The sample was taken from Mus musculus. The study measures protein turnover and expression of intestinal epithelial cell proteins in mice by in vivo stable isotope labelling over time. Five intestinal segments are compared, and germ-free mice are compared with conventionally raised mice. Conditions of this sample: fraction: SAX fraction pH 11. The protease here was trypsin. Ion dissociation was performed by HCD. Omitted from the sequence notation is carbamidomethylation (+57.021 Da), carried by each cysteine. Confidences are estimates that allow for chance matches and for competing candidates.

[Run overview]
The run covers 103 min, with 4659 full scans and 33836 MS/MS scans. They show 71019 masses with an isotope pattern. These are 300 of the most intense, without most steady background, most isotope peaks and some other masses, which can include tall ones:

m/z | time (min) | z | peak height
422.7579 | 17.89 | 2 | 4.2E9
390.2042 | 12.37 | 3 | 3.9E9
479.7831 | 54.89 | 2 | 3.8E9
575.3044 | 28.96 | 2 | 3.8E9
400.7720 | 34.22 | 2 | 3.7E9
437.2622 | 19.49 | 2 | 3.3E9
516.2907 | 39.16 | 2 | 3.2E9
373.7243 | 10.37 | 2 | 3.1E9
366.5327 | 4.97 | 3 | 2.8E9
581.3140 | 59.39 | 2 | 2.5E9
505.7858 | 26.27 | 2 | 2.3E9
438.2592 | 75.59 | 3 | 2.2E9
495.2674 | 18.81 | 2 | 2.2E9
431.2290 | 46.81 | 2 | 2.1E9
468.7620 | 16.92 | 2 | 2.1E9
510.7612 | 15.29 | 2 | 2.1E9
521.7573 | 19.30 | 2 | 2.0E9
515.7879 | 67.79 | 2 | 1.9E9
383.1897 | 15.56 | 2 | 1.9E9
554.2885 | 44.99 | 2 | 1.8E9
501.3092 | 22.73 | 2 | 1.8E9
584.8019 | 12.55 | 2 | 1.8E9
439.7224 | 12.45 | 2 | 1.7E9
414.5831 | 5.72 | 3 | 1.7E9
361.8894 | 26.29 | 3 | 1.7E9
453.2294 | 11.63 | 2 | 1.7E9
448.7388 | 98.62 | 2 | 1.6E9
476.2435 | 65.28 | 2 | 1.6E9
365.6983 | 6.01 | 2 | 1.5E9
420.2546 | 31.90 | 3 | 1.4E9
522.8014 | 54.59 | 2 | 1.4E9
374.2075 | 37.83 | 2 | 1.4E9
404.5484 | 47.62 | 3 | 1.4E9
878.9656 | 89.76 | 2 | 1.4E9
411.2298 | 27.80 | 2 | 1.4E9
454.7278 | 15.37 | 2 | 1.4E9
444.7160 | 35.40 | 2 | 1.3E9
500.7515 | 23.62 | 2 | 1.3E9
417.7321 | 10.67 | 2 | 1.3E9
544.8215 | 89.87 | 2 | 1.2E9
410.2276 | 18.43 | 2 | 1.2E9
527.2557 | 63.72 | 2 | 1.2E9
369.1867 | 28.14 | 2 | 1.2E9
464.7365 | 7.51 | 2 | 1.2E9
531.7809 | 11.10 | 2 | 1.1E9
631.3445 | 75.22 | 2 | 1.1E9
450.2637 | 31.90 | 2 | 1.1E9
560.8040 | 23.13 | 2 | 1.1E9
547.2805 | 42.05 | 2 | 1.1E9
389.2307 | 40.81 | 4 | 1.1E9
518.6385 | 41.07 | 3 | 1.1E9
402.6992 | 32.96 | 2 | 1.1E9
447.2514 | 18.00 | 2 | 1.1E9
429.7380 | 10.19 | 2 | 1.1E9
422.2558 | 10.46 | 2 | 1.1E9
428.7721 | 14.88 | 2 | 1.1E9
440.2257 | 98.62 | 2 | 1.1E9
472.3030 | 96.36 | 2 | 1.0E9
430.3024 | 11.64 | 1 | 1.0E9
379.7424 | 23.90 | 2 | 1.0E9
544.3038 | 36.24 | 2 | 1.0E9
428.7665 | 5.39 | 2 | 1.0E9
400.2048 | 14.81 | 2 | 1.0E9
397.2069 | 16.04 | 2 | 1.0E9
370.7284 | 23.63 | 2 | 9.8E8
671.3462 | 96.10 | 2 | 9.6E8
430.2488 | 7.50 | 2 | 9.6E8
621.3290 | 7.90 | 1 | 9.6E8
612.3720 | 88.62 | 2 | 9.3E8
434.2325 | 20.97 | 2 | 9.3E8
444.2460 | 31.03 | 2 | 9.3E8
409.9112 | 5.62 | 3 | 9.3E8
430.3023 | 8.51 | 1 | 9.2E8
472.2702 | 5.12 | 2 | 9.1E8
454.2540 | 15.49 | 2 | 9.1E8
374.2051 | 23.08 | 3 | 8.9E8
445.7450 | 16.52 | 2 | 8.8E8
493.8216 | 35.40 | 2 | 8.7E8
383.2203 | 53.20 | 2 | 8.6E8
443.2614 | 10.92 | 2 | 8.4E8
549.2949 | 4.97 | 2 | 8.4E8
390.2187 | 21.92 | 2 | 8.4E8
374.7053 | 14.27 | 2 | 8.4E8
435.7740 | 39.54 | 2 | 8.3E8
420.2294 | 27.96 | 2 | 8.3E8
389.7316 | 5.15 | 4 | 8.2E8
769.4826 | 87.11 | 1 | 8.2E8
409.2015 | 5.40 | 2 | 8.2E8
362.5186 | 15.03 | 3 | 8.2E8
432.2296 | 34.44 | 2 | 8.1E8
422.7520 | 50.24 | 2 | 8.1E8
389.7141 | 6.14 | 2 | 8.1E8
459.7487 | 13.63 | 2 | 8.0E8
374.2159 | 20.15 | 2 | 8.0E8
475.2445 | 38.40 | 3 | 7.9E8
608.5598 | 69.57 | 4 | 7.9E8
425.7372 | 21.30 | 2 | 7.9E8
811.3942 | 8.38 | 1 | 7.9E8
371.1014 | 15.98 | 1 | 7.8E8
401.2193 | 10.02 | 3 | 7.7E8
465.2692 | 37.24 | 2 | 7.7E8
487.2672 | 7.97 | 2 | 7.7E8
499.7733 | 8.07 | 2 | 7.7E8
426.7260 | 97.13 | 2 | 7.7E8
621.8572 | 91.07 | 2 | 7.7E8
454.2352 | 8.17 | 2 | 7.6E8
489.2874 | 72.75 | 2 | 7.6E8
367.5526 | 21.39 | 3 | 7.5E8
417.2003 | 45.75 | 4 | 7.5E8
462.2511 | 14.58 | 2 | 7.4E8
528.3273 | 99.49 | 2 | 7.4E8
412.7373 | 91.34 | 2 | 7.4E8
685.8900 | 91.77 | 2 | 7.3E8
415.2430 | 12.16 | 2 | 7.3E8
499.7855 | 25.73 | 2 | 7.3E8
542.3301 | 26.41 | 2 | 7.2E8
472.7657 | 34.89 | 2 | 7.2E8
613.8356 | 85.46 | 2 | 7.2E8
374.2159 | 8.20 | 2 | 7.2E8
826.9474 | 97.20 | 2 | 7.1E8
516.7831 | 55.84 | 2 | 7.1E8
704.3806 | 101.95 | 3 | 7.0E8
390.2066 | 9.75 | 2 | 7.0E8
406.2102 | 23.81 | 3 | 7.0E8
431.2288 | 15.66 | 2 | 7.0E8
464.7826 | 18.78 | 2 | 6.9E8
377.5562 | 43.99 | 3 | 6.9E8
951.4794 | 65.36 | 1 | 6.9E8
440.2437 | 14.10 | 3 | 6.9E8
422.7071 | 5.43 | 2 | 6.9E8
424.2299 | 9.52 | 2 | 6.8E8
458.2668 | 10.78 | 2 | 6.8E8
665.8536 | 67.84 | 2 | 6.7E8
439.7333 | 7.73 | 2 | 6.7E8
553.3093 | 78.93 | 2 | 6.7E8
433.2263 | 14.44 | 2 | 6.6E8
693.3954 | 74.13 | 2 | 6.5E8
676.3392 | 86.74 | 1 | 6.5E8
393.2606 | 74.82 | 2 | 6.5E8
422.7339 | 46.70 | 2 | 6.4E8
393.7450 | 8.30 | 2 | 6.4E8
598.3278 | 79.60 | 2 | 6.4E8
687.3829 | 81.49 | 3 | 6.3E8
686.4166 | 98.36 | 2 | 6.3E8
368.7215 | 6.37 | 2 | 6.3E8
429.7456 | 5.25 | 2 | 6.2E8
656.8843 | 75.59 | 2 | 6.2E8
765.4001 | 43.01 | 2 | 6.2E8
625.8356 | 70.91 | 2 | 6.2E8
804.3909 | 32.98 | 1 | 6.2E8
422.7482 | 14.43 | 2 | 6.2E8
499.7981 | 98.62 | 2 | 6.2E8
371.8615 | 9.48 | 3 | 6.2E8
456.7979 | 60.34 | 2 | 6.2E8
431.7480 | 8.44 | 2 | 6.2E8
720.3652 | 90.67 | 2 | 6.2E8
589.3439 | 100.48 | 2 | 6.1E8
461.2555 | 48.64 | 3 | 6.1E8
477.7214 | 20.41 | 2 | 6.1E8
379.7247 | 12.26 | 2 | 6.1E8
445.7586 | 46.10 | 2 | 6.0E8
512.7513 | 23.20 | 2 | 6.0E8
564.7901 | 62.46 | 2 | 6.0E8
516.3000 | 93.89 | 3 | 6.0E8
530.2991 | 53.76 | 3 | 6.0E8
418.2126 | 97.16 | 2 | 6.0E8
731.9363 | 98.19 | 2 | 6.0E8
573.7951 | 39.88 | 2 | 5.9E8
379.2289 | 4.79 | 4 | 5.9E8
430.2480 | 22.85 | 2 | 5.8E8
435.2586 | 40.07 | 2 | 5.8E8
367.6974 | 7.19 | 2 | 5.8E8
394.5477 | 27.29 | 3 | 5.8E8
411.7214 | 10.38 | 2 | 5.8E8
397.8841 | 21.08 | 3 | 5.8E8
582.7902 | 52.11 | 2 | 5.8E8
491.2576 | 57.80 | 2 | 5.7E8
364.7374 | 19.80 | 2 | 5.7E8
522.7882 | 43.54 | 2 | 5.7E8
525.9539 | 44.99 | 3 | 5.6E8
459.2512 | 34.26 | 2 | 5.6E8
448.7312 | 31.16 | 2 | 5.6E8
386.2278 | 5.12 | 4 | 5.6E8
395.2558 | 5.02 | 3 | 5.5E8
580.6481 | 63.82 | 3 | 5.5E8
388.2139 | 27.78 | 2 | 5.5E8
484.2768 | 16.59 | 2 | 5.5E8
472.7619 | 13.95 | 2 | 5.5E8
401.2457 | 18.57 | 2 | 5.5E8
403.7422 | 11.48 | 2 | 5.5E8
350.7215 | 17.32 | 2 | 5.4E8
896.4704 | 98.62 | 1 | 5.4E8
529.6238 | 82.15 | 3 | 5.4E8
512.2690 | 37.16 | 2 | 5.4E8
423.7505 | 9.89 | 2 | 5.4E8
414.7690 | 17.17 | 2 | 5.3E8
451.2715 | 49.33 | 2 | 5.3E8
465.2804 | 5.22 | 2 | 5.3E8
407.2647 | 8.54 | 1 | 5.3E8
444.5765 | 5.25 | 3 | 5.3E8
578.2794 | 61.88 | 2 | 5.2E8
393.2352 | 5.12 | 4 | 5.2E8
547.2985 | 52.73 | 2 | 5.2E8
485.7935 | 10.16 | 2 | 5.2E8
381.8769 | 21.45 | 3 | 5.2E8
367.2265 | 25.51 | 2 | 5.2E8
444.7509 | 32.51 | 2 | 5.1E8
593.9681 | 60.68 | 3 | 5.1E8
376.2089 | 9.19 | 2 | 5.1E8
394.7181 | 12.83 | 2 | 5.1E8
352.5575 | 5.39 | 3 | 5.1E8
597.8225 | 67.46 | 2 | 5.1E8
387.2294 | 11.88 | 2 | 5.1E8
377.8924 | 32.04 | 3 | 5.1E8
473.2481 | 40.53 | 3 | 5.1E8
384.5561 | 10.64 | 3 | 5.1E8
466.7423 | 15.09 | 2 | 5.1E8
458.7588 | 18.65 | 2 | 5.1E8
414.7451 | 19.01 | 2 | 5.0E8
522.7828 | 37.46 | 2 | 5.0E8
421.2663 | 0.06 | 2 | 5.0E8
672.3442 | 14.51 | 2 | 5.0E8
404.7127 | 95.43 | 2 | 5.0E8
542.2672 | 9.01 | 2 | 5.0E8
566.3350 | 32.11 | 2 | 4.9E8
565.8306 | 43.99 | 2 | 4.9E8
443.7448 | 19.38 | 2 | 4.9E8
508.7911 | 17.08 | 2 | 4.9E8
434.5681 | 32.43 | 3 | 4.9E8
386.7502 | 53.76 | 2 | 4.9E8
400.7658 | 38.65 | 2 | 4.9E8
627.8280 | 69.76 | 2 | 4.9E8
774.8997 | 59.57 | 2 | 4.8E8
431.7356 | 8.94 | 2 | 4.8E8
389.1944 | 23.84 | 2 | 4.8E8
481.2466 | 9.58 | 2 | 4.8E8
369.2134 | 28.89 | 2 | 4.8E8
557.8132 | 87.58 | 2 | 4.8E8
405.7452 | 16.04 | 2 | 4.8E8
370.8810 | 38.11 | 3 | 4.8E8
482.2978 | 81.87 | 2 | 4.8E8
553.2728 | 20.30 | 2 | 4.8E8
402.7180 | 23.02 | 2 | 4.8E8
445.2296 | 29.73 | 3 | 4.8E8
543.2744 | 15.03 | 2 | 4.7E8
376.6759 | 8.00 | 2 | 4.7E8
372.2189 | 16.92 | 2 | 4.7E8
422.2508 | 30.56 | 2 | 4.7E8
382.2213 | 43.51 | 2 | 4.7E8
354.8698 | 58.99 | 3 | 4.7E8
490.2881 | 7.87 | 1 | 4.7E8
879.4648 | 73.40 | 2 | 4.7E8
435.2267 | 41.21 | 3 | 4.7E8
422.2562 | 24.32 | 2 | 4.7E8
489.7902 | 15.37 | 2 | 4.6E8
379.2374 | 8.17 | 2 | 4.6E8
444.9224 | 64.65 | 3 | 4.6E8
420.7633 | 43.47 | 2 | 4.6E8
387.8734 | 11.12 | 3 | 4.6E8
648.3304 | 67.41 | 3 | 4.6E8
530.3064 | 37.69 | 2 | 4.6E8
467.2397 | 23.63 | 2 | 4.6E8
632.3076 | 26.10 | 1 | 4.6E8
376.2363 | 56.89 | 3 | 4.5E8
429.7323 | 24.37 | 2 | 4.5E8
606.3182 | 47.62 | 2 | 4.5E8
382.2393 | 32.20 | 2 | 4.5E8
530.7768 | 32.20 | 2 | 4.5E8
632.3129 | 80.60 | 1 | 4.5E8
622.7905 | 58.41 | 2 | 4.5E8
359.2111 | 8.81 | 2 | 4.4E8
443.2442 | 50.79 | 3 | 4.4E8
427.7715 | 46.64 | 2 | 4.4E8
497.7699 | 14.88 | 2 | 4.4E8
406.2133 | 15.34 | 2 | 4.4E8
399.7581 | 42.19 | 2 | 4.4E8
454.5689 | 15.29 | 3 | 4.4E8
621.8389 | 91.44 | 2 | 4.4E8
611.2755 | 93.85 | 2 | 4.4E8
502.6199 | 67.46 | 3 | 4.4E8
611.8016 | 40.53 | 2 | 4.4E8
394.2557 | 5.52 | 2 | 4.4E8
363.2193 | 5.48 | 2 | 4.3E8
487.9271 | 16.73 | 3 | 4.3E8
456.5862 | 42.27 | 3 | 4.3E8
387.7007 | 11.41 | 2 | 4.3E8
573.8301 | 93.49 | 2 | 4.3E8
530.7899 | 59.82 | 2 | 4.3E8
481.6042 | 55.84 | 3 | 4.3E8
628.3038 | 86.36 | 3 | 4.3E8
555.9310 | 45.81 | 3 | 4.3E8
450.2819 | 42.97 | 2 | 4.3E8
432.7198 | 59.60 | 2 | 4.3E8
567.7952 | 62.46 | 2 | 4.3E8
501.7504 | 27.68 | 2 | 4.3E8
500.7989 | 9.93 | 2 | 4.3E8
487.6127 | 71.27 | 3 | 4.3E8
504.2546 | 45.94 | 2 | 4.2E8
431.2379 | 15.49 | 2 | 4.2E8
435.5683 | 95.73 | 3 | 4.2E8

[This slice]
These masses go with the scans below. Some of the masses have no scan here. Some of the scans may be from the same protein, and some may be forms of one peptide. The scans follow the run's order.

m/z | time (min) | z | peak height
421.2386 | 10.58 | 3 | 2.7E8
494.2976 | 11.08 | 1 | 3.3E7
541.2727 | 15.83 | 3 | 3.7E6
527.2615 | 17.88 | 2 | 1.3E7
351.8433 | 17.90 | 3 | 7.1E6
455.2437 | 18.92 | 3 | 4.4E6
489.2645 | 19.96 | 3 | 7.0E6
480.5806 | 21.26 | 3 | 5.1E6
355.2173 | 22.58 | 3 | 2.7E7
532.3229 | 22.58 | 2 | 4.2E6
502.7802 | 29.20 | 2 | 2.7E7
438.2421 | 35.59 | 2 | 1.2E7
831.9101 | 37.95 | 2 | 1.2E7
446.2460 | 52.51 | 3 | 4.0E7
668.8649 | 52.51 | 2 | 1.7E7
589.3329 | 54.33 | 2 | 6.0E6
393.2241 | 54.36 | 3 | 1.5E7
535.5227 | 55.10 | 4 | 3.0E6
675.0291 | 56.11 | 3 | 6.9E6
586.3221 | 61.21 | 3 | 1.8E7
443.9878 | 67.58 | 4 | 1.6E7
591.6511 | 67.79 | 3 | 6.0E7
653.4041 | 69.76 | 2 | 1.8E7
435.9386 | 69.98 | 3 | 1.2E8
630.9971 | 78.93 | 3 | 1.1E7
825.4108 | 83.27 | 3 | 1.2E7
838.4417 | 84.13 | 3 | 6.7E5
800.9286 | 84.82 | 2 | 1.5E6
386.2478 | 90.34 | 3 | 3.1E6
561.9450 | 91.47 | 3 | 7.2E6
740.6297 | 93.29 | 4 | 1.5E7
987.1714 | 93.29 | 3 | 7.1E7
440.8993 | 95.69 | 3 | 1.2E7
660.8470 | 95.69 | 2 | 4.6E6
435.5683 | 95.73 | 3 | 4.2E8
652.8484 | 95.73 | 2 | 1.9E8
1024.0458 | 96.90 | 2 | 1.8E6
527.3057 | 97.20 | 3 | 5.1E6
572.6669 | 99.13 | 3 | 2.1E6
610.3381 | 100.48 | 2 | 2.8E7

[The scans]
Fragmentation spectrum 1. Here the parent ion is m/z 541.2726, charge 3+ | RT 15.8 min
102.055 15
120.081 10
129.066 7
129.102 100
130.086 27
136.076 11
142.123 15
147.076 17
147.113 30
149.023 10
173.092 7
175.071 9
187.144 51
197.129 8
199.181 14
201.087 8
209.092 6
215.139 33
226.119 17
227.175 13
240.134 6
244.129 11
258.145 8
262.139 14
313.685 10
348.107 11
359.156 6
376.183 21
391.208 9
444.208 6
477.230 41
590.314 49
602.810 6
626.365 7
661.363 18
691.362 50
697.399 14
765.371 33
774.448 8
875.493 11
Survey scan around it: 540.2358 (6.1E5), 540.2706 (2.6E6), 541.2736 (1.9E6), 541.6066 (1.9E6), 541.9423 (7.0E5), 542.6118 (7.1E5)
First choice: SSDKAEETLTREQK
Certainty: 0.90
Close rivals: -
Peak assignments:
mz,ion
147.11,y1
661.36,y5
774.45,y6
875.49,y7
602.81,y10^2+
175.07,b2
129.10,y1-H2O
130.09,y1-NH3
258.15,y2-NH3
201.09,b4-NH3^2+
147.08,a2
102.06,immonium E

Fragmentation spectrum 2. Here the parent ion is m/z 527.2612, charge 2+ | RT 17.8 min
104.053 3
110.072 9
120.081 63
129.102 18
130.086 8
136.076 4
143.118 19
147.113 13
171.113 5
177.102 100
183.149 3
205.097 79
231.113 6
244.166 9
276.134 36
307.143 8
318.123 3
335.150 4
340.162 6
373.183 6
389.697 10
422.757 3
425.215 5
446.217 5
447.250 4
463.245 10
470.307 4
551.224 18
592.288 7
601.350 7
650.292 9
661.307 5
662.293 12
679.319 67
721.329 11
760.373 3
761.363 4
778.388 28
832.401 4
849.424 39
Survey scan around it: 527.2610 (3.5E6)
First choice: GFAVSERCK
Certainty: 0.99
Close rivals: -
Peak assignments:
mz,ion
147.11,y1
307.14,y2
463.25,y3
592.29,y4
679.32,y5
340.16,y5^2+
778.39,y6
389.70,y6^2+
849.42,y7
425.22,y7^2+
205.10,b2
276.13,b3
129.10,y1-H2O
130.09,y1-NH3
446.22,y3-NH3
661.31,y5-H2O
662.29,y5-NH3
760.37,y6-H2O
761.36,y6-NH3
832.40,y7-NH3
177.10,a2
143.12,int AV-CO
171.11,int AV
373.18,int SER
120.08,immonium F

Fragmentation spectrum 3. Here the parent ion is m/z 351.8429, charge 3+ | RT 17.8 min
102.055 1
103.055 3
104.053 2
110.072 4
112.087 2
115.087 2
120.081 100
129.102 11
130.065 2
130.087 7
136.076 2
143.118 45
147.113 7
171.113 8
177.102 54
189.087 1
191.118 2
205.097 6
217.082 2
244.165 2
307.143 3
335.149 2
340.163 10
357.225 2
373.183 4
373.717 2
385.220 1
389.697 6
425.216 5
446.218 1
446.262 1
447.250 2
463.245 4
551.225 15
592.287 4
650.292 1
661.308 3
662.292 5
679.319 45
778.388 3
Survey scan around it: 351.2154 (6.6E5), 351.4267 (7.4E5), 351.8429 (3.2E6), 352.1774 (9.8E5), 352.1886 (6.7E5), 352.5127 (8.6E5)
The same neutral mass as scan 2, in a different charge state and at about the same time. The peaks in common include scan 2's y2, y3, y4, y5, y5^2+, y6, y6^2+ and y7^2+.
First choice: GFAVSERCK
Certainty: 0.99
Close rivals: -
Peak assignments:
mz,ion
147.11,y1
307.14,y2
463.25,y3
592.29,y4
679.32,y5
340.16,y5^2+
778.39,y6
389.70,y6^2+
425.22,y7^2+
205.10,b2
129.10,y1-H2O
130.09,y1-NH3
446.22,y3-NH3
661.31,y5-H2O
662.29,y5-NH3
177.10,a2
143.12,int AV-CO
171.11,int AV
189.09,int SE-CO
217.08,int SE
373.18,int SER
102.06,immonium E
112.09,immonium R-NH3
120.08,immonium F

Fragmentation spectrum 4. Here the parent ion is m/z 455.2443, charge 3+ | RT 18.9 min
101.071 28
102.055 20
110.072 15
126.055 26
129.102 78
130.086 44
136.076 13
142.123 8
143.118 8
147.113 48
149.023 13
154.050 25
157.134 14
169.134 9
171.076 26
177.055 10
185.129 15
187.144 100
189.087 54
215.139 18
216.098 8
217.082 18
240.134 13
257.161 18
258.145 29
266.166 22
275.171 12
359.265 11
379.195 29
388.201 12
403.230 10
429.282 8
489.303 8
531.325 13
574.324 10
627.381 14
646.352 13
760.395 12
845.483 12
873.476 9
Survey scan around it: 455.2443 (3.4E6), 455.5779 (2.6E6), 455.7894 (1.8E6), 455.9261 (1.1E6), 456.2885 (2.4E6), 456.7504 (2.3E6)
First choice: SETRVNTSTLQK
Certainty: 0.90
Close rivals: -
Peak assignments:
mz,ion
147.11,y1
275.17,y2
489.30,y4
574.32,y10^2+
217.08,b2
129.10,y1-H2O
130.09,y1-NH3
257.16,y2-H2O
258.15,y2-NH3
189.09,a2
101.07,immonium Q
102.06,immonium E

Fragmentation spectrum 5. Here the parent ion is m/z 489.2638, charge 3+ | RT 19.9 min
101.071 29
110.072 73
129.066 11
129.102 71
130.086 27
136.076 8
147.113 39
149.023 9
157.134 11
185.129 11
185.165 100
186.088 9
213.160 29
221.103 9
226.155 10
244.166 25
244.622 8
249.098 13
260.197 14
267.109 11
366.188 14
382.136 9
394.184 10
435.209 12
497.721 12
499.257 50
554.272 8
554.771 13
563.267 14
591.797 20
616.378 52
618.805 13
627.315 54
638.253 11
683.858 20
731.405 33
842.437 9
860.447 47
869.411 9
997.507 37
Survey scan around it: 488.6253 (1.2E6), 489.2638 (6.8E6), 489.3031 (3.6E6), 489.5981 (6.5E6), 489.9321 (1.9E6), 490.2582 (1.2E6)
First choice: VLAGQHEDARELK
Certainty: 0.99
Close rivals: -
Peak assignments:
mz,ion
147.11,y1
260.20,y2
616.38,y5
731.41,y6
860.45,y7
997.51,y8
499.26,y8^2+
591.80,y10^2+
627.32,y11^2+
683.86,y12^2+
213.16,b2
129.10,y1-H2O
130.09,y1-NH3
842.44,y7-H2O
554.77,y9-NH3^2+
618.81,y11-NH3^2+
185.17,a2
129.07,int AG
157.13,int LA-CO
185.13,int LA
186.09,int GQ
249.10,int HE-H2O
267.11,int HE
382.14,int HED
394.18,int AGQH
101.07,immonium Q
110.07,immonium H

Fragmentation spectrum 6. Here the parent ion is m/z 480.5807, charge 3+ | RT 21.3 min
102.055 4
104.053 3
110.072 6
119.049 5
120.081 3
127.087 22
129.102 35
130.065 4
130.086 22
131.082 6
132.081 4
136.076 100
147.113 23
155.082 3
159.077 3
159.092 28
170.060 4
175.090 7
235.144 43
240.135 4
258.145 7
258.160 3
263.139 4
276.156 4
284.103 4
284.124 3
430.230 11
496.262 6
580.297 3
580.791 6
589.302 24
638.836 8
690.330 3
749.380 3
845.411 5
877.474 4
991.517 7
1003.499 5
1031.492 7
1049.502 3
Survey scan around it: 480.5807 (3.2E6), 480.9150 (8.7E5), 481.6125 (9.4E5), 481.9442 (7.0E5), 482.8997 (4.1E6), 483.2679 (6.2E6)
First choice: YVWNKRESTEK
Certainty: 0.99
Close rivals: -
Peak assignments:
mz,ion
147.11,y1
276.16,y2
749.38,y6
877.47,y7
991.52,y8
496.26,y8^2+
589.30,y9^2+
638.84,y10^2+
263.14,b2
129.10,y1-H2O
130.09,y1-NH3
258.15,y2-H2O
580.30,y9-H2O^2+
580.79,y9-NH3^2+
235.14,a2
102.06,immonium E
136.08,immonium Y
159.09,immonium W

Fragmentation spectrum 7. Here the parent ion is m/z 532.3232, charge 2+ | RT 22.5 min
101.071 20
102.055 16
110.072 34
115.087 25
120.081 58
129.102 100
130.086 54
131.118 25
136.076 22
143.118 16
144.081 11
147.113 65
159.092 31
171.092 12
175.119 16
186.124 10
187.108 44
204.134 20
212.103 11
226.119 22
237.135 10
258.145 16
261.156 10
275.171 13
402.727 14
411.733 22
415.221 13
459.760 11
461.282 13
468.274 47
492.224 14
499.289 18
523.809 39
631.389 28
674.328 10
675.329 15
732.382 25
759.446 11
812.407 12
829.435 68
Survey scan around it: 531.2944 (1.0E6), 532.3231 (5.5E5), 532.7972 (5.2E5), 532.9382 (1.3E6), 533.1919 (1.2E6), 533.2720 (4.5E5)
First choice: RFSGTVRLK
Certainty: 0.90
Close rivals: -
Peak assignments:
mz,ion
147.11,y1
402.73,b7^2+
129.10,y1-H2O
130.09,y1-NH3
523.81,parent-NH3^2+
258.15,int GTV
120.08,immonium F

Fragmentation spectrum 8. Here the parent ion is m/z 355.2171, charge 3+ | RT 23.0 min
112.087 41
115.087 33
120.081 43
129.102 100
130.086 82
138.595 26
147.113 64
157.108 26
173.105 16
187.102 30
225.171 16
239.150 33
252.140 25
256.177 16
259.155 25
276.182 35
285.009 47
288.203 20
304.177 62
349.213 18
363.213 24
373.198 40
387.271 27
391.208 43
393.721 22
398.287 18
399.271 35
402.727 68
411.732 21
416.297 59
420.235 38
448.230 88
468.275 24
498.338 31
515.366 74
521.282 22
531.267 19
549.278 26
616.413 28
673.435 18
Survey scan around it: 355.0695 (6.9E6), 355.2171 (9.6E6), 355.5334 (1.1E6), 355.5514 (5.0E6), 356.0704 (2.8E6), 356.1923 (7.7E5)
First choice: RFSGTVRLK
Certainty: 0.99
Close rivals: -
Peak assignments:
mz,ion
147.11,y1
416.30,y3
515.37,y4
616.41,y5
673.44,y6
304.18,b2
391.21,b3
448.23,b4
549.28,b5
402.73,b7^2+
129.10,y1-H2O
130.09,y1-NH3
398.29,y3-H2O
399.27,y3-NH3
498.34,y4-NH3
373.20,b3-H2O
187.10,b3-H2O^2+
531.27,b5-H2O
393.72,b7-H2O^2+
276.18,a2
363.21,a3
420.24,a4
521.28,a5
349.21,parent-H2O^3+
256.18,int VR
112.09,immonium R-NH3
120.08,immonium F

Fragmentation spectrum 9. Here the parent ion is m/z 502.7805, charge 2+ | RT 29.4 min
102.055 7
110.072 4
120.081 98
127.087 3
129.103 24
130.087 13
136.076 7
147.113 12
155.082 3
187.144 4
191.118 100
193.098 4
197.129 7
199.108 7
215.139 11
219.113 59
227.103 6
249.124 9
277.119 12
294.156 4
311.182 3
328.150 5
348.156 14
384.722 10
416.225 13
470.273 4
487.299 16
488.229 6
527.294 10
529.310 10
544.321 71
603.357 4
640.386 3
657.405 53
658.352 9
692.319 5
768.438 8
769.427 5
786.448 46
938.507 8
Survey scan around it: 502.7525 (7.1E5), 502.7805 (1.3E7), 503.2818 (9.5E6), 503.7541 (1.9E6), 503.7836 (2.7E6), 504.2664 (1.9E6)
First choice: AFEIGPRSK
Certainty: 0.99
Close rivals: -
Peak assignments:
mz,ion
147.11,y1
487.30,y4
544.32,y5
657.41,y6
786.45,y7
219.11,b2
348.16,b3
129.10,y1-H2O
130.09,y1-NH3
470.27,y4-NH3
527.29,y5-NH3
768.44,y7-H2O
769.43,y7-NH3
384.72,y7-H2O^2+
191.12,a2
127.09,int GP-CO
155.08,int GP
249.12,int FE-CO
277.12,int FE
311.18,int GPR
102.06,immonium E
120.08,immonium F

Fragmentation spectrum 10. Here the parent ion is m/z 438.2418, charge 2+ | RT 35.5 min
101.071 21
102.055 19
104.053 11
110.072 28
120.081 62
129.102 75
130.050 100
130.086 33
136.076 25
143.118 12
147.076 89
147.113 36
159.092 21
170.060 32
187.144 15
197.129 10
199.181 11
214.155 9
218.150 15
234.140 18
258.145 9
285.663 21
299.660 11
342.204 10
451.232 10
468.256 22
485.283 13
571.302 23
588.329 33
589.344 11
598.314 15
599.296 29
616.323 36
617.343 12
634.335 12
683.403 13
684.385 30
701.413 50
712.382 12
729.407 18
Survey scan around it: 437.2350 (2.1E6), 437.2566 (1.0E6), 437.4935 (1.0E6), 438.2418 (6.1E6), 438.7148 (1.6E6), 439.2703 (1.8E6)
First choice: QIRSMLQ
Certainty: 0.95
Close rivals: -
Peak assignments:
mz,ion
147.08,y1
634.34,y5
485.28,b4
616.32,b5
729.41,b6
130.05,y1-NH3
468.26,b4-NH3
234.14,b4-H2O^2+
598.31,b5-H2O
599.30,b5-NH3
299.66,b5-H2O^2+
712.38,b6-NH3
101.07,a1
214.16,a2
588.33,a5
701.41,a6
104.05,immonium M

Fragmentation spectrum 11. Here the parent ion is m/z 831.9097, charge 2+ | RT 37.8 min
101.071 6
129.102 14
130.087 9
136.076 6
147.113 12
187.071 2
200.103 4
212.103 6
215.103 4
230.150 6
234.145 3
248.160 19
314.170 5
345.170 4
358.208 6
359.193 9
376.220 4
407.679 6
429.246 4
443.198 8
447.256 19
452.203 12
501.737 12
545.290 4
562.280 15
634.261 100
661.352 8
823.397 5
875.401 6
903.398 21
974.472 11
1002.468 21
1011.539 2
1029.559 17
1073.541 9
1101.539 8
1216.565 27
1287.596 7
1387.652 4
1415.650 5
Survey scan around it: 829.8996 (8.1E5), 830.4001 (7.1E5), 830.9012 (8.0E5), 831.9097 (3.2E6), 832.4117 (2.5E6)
First choice: MGRSSDPTAVVDAQTK
Certainty: 0.99
Close rivals: -
Peak assignments:
mz,ion
147.11,y1
248.16,y2
376.22,y3
447.26,y4
562.28,y5
661.35,y6
1029.56,y10
345.17,b3
634.26,b6
903.40,b9
452.20,b9^2+
1002.47,b10
501.74,b10^2+
1101.54,b11
1216.57,b12
1287.60,b13
1415.65,b14
129.10,y1-H2O
130.09,y1-NH3
230.15,y2-H2O
358.21,y3-H2O
359.19,y3-NH3
429.25,y4-H2O
1011.54,y10-H2O
407.68,b8-H2O^2+
443.20,b9-H2O^2+
875.40,a9
974.47,a10
1073.54,a11
823.40,parent-NH3^2+
187.07,int DA
200.10,int AQ
215.10,int VD
314.17,int VVD
101.07,immonium Q

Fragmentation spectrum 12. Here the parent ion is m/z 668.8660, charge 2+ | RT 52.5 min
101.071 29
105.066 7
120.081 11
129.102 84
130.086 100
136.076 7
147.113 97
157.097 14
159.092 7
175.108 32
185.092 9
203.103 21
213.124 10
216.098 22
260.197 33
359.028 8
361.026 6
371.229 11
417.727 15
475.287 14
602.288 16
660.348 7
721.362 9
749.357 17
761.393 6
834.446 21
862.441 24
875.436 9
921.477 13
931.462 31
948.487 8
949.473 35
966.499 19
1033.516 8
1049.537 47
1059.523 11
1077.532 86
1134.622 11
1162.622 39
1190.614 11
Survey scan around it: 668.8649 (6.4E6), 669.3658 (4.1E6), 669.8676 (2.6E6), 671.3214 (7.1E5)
First choice: TTNERFLSQIK
Certainty: 0.99
Close rivals: -
Peak assignments:
mz,ion
147.11,y1
260.20,y2
475.29,y4
1134.62,y9
203.10,b2
602.29,b5
749.36,b6
862.44,b7
949.47,b8
1077.53,b9
1190.61,b10
129.10,y1-H2O
130.09,y1-NH3
371.23,y3-NH3
185.09,b2-H2O
931.46,b8-H2O
1059.52,b9-H2O
175.11,a2
721.36,a6
834.45,a7
921.48,a8
1049.54,a9
1162.62,a10
660.35,parent-NH3^2+
216.10,int TN
101.07,immonium Q
120.08,immonium F

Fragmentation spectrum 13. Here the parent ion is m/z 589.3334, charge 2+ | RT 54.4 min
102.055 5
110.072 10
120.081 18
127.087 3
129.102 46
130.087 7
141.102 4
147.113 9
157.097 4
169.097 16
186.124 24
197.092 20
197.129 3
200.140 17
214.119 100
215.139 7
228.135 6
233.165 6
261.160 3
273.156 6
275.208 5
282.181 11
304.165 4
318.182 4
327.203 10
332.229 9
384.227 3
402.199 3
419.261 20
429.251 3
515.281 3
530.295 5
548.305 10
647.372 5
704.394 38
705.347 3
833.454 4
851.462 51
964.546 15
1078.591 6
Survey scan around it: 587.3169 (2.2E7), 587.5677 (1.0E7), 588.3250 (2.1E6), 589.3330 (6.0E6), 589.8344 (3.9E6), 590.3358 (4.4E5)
First choice: VNIFGVESGKK
Certainty: 0.99
Close rivals: -
Peak assignments:
mz,ion
147.11,y1
275.21,y2
332.23,y3
419.26,y4
548.31,y5
647.37,y6
704.39,y7
851.46,y8
964.55,y9
1078.59,y10
214.12,b2
327.20,b3
129.10,y1-H2O
130.09,y1-NH3
530.30,y5-H2O
833.45,y8-H2O
197.09,b2-NH3
186.12,a2
157.10,int GV
200.14,int NI-CO
228.14,int NI
233.17,int IF-CO
261.16,int IF
273.16,int SGK
304.17,int FGV
318.18,int IFG
402.20,int ESGK
102.06,immonium E
120.08,immonium F

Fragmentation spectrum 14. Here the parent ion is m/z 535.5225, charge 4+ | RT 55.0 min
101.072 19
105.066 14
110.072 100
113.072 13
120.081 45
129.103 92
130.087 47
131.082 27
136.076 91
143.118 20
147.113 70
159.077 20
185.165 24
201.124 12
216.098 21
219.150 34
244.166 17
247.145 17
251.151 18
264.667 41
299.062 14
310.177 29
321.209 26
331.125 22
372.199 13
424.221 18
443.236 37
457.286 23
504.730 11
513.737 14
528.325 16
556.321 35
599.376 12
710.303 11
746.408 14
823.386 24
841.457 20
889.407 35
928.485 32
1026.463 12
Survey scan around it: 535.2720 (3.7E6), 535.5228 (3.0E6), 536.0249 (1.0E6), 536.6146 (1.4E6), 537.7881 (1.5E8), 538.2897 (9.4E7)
First choice: ASQRLISQDIHSNTYNYK via the M+1 peak
Certainty: 0.90
Close rivals: -
Peak assignments:
mz,ion
147.11,y1
310.18,y2
424.22,y3
889.41,y7
1026.46,y8
513.74,y8^2+
159.08,b2
443.24,b4
556.32,b5
129.10,y1-H2O
130.09,y1-NH3
504.73,y8-H2O^2+
131.08,a2
528.33,a5
201.12,int IS
216.10,int SQ
251.15,int IH
331.13,int SQD
372.20,int SQR
101.07,immonium Q
110.07,immonium H
136.08,immonium Y

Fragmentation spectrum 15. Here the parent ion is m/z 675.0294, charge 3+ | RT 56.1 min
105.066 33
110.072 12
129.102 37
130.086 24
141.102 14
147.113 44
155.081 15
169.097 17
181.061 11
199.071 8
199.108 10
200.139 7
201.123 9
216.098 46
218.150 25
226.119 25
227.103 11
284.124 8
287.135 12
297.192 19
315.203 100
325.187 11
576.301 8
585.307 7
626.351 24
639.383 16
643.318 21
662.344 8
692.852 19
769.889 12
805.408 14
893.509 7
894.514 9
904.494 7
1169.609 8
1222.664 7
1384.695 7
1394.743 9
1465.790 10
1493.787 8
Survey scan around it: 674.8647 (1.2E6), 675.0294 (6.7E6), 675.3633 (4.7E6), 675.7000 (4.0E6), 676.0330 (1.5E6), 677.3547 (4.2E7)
First choice: SQATAHELRYQVPGAVPAK
Certainty: 0.99
Close rivals: -
Peak assignments:
mz,ion
147.11,y1
218.15,y2
315.20,y3
639.38,y7
904.49,y17^2+
216.10,b2
287.14,b3
643.32,b11^2+
1384.70,b12
692.85,b12^2+
769.89,b14^2+
805.41,b15^2+
129.10,y1-H2O
130.09,y1-NH3
200.14,y2-H2O
201.12,y2-NH3
297.19,y3-H2O
199.07,b2-NH3
141.10,int PA-CO
155.08,int PG
169.10,int PA
226.12,int PGA
325.19,int QVP
110.07,immonium H

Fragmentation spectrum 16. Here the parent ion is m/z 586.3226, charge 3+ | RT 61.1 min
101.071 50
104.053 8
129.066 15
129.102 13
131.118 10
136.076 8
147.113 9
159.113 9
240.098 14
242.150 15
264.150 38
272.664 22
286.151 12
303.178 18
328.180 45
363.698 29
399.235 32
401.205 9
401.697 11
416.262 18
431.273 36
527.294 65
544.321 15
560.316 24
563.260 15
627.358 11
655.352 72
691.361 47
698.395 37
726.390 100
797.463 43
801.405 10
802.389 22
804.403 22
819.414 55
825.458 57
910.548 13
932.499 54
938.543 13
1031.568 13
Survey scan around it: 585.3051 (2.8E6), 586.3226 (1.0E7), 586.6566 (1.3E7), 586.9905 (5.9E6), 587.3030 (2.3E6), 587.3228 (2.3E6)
First choice: RELQQAVLQMEQRK
Certainty: 0.99
Close rivals: -
Peak assignments:
mz,ion
147.11,y1
431.27,y3
560.32,y4
691.36,y5
819.41,y6
932.50,y7
1031.57,y8
286.15,b2
399.24,b3
527.29,b4
264.15,b4^2+
655.35,b5
328.18,b5^2+
726.39,b6
363.70,b6^2+
825.46,b7
938.54,b8
129.10,y1-H2O
801.41,y6-H2O
802.39,y6-NH3
401.21,y6-H2O^2+
401.70,y6-NH3^2+
627.36,a5
698.40,a6
797.46,a7
910.55,a8
242.15,int LQ
101.07,immonium Q
104.05,immonium M

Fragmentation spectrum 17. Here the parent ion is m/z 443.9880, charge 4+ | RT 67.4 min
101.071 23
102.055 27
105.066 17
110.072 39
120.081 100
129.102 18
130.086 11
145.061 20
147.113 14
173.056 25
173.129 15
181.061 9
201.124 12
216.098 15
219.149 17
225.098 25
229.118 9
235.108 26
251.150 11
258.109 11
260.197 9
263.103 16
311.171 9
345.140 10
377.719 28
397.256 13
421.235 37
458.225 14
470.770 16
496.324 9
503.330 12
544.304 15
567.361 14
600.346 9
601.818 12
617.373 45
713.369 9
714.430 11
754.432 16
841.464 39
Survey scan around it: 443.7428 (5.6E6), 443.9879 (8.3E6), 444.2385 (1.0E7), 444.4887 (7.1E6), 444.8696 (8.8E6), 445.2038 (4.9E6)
First choice: LSQELDFVSHNVRTK
Certainty: 0.99
Close rivals: -
Peak assignments:
mz,ion
147.11,y1
503.33,y4
617.37,y5
754.43,y6
377.72,y6^2+
841.46,y7
421.24,y7^2+
470.77,y8^2+
544.30,y9^2+
601.82,y10^2+
201.12,b2
458.23,b4
129.10,y1-H2O
130.09,y1-NH3
600.35,y5-NH3
311.17,b3-H2O
173.13,a2
216.10,int SQ
225.10,int SH
229.12,int LD
235.11,int DF-CO
258.11,int QE
263.10,int DF
345.14,int SQE
101.07,immonium Q
102.06,immonium E
110.07,immonium H
120.08,immonium F

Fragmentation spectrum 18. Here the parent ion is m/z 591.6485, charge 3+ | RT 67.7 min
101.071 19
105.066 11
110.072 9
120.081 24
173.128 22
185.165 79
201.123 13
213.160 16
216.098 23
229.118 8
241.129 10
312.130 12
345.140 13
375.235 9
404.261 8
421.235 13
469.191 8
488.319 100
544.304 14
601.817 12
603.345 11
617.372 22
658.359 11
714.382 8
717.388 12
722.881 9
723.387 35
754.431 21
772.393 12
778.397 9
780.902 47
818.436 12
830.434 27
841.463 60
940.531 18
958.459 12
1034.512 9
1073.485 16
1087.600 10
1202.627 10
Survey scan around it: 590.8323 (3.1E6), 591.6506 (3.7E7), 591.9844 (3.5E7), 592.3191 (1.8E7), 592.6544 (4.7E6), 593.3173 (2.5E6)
Same neutral mass as scan 17, at another charge and at about the same time. Recurring here: that scan's b2, y5, y6, y7, y7^2+, y9^2+ and y10^2+.
First choice: LSQELDFVSHNVRTK
Certainty: 0.99
Close rivals: -
Peak assignments:
mz,ion
404.26,y3
617.37,y5
754.43,y6
841.46,y7
421.24,y7^2+
940.53,y8
1087.60,y9
544.30,y9^2+
1202.63,y10
601.82,y10^2+
658.36,y11^2+
722.88,y12^2+
201.12,b2
778.40,y13-NH3^2+
173.13,a2
345.14,int SQE
101.07,immonium Q
110.07,immonium H
120.08,immonium F

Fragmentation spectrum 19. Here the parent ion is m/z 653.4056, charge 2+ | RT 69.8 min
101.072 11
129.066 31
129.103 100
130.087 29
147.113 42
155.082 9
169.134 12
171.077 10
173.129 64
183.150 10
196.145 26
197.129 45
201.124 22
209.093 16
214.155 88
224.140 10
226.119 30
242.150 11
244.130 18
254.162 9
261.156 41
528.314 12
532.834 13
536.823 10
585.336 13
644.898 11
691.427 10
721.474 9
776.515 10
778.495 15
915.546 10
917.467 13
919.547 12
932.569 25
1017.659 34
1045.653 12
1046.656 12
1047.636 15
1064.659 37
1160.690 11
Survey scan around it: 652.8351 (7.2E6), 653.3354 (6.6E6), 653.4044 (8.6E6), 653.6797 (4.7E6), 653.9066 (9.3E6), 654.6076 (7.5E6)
First choice: QIPRILGPGLNK
Certainty: 0.99
Close rivals: -
Peak assignments:
mz,ion
147.11,y1
261.16,y2
528.31,y5
585.34,y6
1064.66,y10
532.83,y10^2+
242.15,b2
721.47,b6
778.50,b7
932.57,b9
1045.65,b10
129.10,y1-H2O
130.09,y1-NH3
244.13,y2-NH3
1047.64,y10-NH3
224.14,b2-H2O
915.55,b9-NH3
101.07,a1
214.16,a2
1017.66,a10
644.90,parent-NH3^2+
155.08,int GP
254.16,int PR
1046.66,b10 M+1

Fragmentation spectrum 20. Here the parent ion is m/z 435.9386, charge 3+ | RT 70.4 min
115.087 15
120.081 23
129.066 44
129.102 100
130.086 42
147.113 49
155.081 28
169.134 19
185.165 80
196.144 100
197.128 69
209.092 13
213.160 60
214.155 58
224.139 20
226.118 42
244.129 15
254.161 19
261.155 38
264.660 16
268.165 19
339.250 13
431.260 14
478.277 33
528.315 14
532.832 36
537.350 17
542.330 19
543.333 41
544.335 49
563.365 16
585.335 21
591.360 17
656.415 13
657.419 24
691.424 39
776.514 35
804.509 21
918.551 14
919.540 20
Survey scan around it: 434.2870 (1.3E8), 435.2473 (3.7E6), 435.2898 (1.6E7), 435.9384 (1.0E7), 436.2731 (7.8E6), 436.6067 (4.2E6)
The same neutral mass as scan 19, at another charge. Shared peaks include scan 19's y1, y2, y5, y6 and y10^2+.
First choice: QIPRILGPGLNK
Certainty: 0.99
Close rivals: -
Peak assignments:
mz,ion
147.11,y1
261.16,y2
431.26,y4
528.32,y5
264.66,y5^2+
585.34,y6
532.83,y10^2+
129.10,y1-H2O
130.09,y1-NH3
244.13,y2-NH3
224.14,b2-H2O
478.28,b4-NH3
591.36,b5-NH3
214.16,a2
268.17,int LGP
537.35,int PRILG

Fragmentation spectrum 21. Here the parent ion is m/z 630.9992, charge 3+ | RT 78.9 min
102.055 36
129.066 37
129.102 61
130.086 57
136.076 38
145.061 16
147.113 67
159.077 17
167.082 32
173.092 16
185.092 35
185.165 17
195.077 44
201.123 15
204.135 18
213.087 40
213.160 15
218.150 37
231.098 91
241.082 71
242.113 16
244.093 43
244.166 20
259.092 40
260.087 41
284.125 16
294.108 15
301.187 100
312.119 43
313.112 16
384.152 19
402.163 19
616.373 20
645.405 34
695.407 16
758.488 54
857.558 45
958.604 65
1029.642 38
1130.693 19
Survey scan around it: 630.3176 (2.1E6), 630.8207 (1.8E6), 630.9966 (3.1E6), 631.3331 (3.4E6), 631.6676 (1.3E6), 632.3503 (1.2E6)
First choice: EEAGDGTTTATVLARSIAK
Certainty: 0.99
Close rivals: -
Peak assignments:
mz,ion
147.11,y1
218.15,y2
645.41,y6
758.49,y7
857.56,y8
958.60,y9
1029.64,y10
1130.69,y11
616.37,y12^2+
695.41,y14^2+
259.09,b2
129.10,y1-H2O
130.09,y1-NH3
201.12,y2-NH3
241.08,b2-H2O
312.12,b3-H2O
102.06,a1
231.10,a2
129.07,int AG
159.08,int GT
173.09,int TA
185.17,int VL-CO
213.16,int VL
244.09,int AGD

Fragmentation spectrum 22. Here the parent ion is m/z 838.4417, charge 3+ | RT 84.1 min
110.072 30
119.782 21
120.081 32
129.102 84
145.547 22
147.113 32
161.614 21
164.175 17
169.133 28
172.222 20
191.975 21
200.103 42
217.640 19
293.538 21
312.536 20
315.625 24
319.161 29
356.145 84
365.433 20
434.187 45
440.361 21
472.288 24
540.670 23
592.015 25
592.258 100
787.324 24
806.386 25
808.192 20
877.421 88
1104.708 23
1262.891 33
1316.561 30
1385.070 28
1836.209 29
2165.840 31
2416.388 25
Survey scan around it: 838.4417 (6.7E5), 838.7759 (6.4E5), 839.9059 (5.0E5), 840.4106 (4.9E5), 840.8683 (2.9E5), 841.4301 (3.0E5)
First choice: KQSKPVTTPEEIAQVATISAN[+0.9840]GDK
Certainty: 0.90
Close rivals: -
Peak assignments:
mz,ion
147.11,y1
319.16,y3
434.19,y4
592.26,y6
806.39,y8
877.42,y9
472.29,b4
129.10,y1-H2O
120.08,b2-H2O^2+
356.15,int PEE

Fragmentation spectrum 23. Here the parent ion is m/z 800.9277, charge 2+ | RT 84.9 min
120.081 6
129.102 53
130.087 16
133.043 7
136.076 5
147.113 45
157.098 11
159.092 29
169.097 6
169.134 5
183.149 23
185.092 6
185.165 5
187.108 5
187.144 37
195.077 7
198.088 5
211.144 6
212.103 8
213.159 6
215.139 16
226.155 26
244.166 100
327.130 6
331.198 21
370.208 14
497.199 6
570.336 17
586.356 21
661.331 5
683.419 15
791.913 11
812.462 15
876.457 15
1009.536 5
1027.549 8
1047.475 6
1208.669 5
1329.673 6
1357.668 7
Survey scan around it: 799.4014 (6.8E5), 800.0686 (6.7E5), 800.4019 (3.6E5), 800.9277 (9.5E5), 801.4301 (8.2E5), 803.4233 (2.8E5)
First choice: [+43.0058]-GRTVIIEQSWGSPK
Certainty: 0.65
Close rivals: another sequence or form (0.35)
Peak assignments:
mz,ion
147.11,y1
244.17,y2
331.20,y3
661.33,y6
570.34,b5
683.42,b6
812.46,b7
1027.55,b9
129.10,y1-H2O
130.09,y1-NH3
226.16,y2-H2O
370.21,y4-H2O
1009.54,b9-H2O
791.91,parent-H2O^2+
157.10,int SP-CO
185.09,int SP
185.17,int VI-CO
213.16,int VI
159.09,immonium W

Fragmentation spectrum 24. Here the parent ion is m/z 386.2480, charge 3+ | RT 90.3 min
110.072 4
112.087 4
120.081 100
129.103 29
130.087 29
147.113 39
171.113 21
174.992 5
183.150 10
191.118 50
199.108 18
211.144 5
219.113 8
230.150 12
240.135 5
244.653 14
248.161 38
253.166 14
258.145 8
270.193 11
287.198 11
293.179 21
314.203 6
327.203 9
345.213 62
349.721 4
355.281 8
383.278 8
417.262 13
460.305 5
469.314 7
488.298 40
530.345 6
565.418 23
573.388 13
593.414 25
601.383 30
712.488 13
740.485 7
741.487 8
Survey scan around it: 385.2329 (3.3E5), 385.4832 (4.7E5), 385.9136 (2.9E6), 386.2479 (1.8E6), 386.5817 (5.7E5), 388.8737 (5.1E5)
First choice: AFIRIPIPTK via the M+1 peak
Certainty: 0.99
Close rivals: -
Peak assignments:
mz,ion
147.11,y1
248.16,y2
345.21,y3
469.31,y8^2+
219.11,b2
488.30,b4
244.65,b4^2+
601.38,b5
349.72,b6^2+
129.10,y1-H2O
130.09,y1-NH3
230.15,y2-H2O
327.20,y3-H2O
460.31,y8-H2O^2+
191.12,a2
573.39,a5
171.11,int PT-CO
183.15,int IP-CO
199.11,int PT
211.14,int IP
270.19,int IR
383.28,int IRI
417.26,int FIR
530.35,int FIRI
112.09,immonium R-NH3
120.08,immonium F

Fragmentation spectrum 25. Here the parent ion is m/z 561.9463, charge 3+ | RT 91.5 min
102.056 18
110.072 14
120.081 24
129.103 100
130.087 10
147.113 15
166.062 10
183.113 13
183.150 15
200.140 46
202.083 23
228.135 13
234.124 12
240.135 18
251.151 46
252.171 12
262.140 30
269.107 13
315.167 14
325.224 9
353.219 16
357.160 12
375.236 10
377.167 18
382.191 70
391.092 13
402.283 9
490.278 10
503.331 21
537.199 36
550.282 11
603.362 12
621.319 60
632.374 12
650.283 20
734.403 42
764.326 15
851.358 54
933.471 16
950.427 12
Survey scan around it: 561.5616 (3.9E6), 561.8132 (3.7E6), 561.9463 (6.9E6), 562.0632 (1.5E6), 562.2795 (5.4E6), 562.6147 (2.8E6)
First choice: IHMPAALVSNLCDDK
Certainty: 0.99
Close rivals: -
Peak assignments:
mz,ion
147.11,y1
262.14,y2
377.17,y3
537.20,y4
650.28,y5
764.33,y6
851.36,y7
950.43,y8
251.15,b2
382.19,b3
550.28,b5
621.32,b6
734.40,b7
129.10,y1-H2O
130.09,y1-NH3
200.14,int NL-CO
202.08,int SN
228.14,int NL
240.14,int PAA
269.11,int HM
315.17,int SNL
353.22,int PAAL
391.09,int CDD
110.07,immonium H

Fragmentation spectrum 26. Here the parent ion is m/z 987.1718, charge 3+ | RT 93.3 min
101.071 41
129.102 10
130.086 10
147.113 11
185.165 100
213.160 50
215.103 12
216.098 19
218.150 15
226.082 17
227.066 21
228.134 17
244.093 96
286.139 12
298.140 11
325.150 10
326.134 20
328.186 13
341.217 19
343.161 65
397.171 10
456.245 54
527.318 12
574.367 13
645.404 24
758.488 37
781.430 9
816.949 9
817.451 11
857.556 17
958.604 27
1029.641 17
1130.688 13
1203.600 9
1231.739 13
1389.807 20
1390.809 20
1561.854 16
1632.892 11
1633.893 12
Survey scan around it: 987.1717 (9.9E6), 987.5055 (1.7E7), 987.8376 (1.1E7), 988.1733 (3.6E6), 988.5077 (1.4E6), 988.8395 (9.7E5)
Against scan 21, this peptide measures about 1068.52 Da heavier. The peaks in common include that scan's y1, y2, y6, y7, y8, y9, y10 and y11.
First choice: LVQDVANNTNEEAGDGTTTATVLARSIAK
Certainty: 0.99
Close rivals: -
Peak assignments:
mz,ion
147.11,y1
218.15,y2
574.37,y5
645.40,y6
758.49,y7
857.56,y8
958.60,y9
1029.64,y10
1130.69,y11
1231.74,y12
1389.81,y14
1561.85,y16
781.43,y16^2+
1632.89,y17
816.95,y17^2+
213.16,b2
341.22,b3
456.25,b4
129.10,y1-H2O
130.09,y1-NH3
185.17,a2
215.10,int DV
216.10,int NT
228.13,int VQ
244.09,int QD
286.14,int DVA
343.16,int VQD
101.07,immonium Q
817.45,y17^2+ M+1
1390.81,y14 M+1
1633.89,y17 M+1

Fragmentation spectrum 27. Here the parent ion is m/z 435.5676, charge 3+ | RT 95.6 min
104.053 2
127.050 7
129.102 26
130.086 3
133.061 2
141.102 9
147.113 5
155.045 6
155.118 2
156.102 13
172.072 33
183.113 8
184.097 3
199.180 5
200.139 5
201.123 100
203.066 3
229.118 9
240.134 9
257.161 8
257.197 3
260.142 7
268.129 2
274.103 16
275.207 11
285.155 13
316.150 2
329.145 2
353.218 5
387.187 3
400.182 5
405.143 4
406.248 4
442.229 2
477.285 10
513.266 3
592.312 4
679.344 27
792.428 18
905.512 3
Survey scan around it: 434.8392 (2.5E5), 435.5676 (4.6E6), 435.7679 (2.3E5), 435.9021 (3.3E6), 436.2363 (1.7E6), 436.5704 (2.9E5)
First choice: DIGNIISDAMKK
Certainty: 0.99
Close rivals: -
Peak assignments:
mz,ion
147.11,y1
275.21,y2
406.25,y3
477.29,y4
592.31,y5
679.34,y6
792.43,y7
905.51,y8
229.12,b2
400.18,b4
513.27,b5
129.10,y1-H2O
130.09,y1-NH3
257.20,y2-H2O
268.13,b3-H2O
201.12,a2
172.07,int GN
203.07,int SD
260.14,int MK
274.10,int SDA
285.16,int IGN
316.15,int ISD
387.19,int ISDA
405.14,int SDAM
104.05,immonium M

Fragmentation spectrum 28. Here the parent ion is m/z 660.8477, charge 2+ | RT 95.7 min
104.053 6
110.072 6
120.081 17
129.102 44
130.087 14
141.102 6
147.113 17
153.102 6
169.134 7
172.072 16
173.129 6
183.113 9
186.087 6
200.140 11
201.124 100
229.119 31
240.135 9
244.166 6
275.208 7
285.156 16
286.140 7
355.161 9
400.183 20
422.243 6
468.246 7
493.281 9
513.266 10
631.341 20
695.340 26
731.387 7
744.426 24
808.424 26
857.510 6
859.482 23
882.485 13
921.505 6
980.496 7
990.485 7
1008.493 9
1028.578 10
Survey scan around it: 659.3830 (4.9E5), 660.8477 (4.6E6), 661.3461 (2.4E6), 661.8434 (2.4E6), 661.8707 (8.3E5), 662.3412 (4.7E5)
Against scan 27, this peptide measures about 16.00 Da heavier. The peaks in common include that scan's b2, b4, b5, y1 and y2. Shifted by that mass: that scan's y3 to 422.24, y4 to 493.28, y6 to 695.34, y7 to 808.42, y8 to 921.51.
First choice: DIGNIISDAM[+15.9949]KK
Certainty: 0.99
Close rivals: -
Peak assignments:
mz,ion
147.11,y1
275.21,y2
422.24,y3
493.28,y4
695.34,y6
808.42,y7
921.51,y8
229.12,b2
286.14,b3
400.18,b4
513.27,b5
129.10,y1-H2O
130.09,y1-NH3
631.34,y6-CH4SO
744.43,y7-CH4SO
857.51,y8-CH4SO
1028.58,y10-CH4SO
201.12,a2
172.07,int GN
285.16,int IGN
104.05,immonium M

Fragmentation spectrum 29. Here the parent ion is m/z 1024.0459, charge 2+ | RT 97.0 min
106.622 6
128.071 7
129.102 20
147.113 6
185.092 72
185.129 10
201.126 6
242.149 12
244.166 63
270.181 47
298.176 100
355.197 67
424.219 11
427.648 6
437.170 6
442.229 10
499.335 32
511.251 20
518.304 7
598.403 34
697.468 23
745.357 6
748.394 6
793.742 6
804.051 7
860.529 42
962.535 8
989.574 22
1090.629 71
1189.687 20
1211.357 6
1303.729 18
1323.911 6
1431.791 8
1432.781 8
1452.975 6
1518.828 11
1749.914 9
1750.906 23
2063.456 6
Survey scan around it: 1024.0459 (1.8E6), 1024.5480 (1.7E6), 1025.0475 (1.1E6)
First choice: [+42.0106]-AALGSSSQNVTEYVVRVPK
Certainty: 0.99
Close rivals: -
Peak assignments:
mz,ion
147.11,y1
244.17,y2
499.34,y4
598.40,y5
697.47,y6
860.53,y7
989.57,y8
1090.63,y9
1189.69,y10
1303.73,y11
1431.79,y12
1518.83,y13
1749.91,y16
185.09,b2
298.18,b3
355.20,b4
442.23,b5
129.10,y1-H2O
424.22,b5-H2O
511.25,b6-H2O
270.18,a3
185.13,int AL
242.15,int ALG

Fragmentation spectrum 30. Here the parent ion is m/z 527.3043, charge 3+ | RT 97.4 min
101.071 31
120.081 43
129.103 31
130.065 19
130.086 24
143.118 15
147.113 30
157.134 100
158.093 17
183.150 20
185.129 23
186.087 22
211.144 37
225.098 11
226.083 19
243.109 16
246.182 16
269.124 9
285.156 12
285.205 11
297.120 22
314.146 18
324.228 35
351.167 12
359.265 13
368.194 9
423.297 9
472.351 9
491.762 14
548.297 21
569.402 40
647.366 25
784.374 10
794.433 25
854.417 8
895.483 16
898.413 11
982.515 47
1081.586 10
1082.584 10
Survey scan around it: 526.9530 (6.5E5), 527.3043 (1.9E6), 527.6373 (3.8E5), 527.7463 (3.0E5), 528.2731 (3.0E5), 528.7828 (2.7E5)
First choice: NPERWTNIPLLVK
Certainty: 0.99
Close rivals: -
Peak assignments:
mz,ion
147.11,y1
246.18,y2
359.27,y3
472.35,y4
569.40,y5
285.21,y5^2+
784.37,b6
898.41,b7
129.10,y1-H2O
130.09,y1-NH3
Probable co-eluting peptide: ALQNAVSTFVNRMK/3 at m/z 526.95, with b2 185.13, y4 548.30, y5 647.37, y6 794.43, y7 895.48, y8 982.52, y9 1081.59

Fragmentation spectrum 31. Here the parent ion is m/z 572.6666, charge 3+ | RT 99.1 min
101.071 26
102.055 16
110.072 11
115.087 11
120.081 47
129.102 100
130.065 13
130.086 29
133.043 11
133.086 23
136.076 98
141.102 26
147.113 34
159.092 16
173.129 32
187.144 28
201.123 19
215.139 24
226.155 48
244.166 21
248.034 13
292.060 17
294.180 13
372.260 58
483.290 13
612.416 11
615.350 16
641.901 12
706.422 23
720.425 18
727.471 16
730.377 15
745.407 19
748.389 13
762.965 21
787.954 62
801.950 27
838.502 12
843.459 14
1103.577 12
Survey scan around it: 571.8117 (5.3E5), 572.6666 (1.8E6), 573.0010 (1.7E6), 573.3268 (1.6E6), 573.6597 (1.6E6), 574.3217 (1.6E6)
First choice: KEELFTLQLIEPKK
Certainty: 0.90
Close rivals: -
Peak assignments:
mz,ion
147.11,y1
372.26,y3
727.47,y6
748.39,b6
129.10,y1-H2O
130.09,y1-NH3
483.29,y4-H2O
838.50,y7-NH3
730.38,b6-H2O
843.46,b7-H2O
101.07,immonium Q
102.06,immonium E
120.08,immonium F

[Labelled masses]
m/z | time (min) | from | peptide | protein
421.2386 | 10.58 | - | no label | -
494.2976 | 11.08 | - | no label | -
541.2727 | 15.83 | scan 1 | SSDKAEETLTREQK | Ddx50
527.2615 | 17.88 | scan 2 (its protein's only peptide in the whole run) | GFAVSERCK | Isoc1 (rests on one peptide)
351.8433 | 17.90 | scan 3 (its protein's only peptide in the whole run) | GFAVSERCK | Isoc1 (rests on one peptide)
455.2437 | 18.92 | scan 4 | SETRVNTSTLQK | Pld1
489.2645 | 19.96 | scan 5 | VLAGQHEDARELK | Shroom3
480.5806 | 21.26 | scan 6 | YVWNKRESTEK | Dap3
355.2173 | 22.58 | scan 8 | RFSGTVRLK | Rpl10a
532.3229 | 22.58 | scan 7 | RFSGTVRLK | Rpl10a
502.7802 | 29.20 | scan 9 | AFEIGPRSK | Gipc2
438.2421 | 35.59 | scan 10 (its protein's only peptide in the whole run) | QIRSMLQ | Cyrib (rests on one peptide)
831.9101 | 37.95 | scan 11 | MGRSSDPTAVVDAQTK | Chdh
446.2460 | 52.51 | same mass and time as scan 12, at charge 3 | TTNERFLSQIK | Dap3
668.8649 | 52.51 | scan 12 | TTNERFLSQIK | Dap3
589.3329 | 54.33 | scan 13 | VNIFGVESGKK | Skic8
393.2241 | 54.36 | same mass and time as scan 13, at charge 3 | VNIFGVESGKK | Skic8
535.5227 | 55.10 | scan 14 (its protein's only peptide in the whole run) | ASQRLISQDIHSNTYNYK via the M+1 peak | Nmd3 (rests on one peptide)
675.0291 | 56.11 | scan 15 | SQATAHELRYQVPGAVPAK | Pld1
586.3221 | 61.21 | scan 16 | RELQQAVLQMEQRK | Nucb1
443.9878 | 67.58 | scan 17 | LSQELDFVSHNVRTK | Nucb1
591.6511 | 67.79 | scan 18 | LSQELDFVSHNVRTK | Nucb1
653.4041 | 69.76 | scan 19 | QIPRILGPGLNK | Rpl10a
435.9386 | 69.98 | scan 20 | QIPRILGPGLNK | Rpl10a
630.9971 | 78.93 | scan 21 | EEAGDGTTTATVLARSIAK | Hspd1
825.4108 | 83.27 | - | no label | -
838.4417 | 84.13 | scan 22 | KQSKPVTTPEEIAQVATISAN[+0.9840]GDK | Hspd1
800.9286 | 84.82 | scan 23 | [+43.0058]-GRTVIIEQSWGSPK (uncertain) | Hspd1, if the peptide is right
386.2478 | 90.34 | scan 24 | AFIRIPIPTK via the M+1 peak | Pld1
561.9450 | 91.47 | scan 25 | IHMPAALVSNLCDDK | Chdh
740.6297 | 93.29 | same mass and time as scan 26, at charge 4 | LVQDVANNTNEEAGDGTTTATVLARSIAK | Hspd1
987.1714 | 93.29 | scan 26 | LVQDVANNTNEEAGDGTTTATVLARSIAK | Hspd1
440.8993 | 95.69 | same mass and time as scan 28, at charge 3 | DIGNIISDAM[+15.9949]KK | Hspd1
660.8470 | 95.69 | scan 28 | DIGNIISDAM[+15.9949]KK | Hspd1
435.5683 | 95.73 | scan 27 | DIGNIISDAMKK | Hspd1
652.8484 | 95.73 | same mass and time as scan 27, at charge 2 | DIGNIISDAMKK | Hspd1
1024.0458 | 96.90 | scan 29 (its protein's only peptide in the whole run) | [+42.0106]-AALGSSSQNVTEYVVRVPK | Gtf2f1 (rests on one peptide)
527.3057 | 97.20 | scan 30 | NPERWTNIPLLVK | Ipo9
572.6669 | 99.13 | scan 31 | KEELFTLQLIEPKK | Gipc2
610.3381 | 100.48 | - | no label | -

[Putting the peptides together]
- Scans 4, 15 and 24: 3 peptides of Phospholipase D1 (Pld1, Q9Z280). These scans cover residues 5-16, 135-144 and 723-741 of its 1074 residues.
- Scans 6 and 12: 2 peptides of Small ribosomal subunit protein mS29 (Dap3, Q9ER88). These scans cover residues 186-196 and 201-211 of its 391 residues.
- Scans 7, 8, 19 and 20: 2 peptides of Large ribosomal subunit protein uL1 (Rpl10a, P53026). These scans cover residues 48-56 and 119-130 of its 217 residues.
- Scans 9 and 31: 2 peptides of PDZ domain-containing protein GIPC2 (Gipc2, Q9Z2H7). These scans cover residues 187-209 of its 314 residues.
- Scans 11 and 25: 2 peptides of Choline dehydrogenase, mitochondrial (Chdh, Q8BJ64). These scans cover residues 90-104 and 520-535 of its 596 residues.
- Scans 16, 17 and 18: 2 peptides of Nucleobindin-1 (Nucb1, Q02819). These scans cover residues 84-98 and 386-399 of its 459 residues.
- Scans 21, 22, 26, 27 and 28: 4 peptides of 60 kDa heat shock protein, mitochondrial (Hspd1, P63038). These scans cover residues 97-125 and 157-192 of its 573 residues. Scan 23 may belong here too.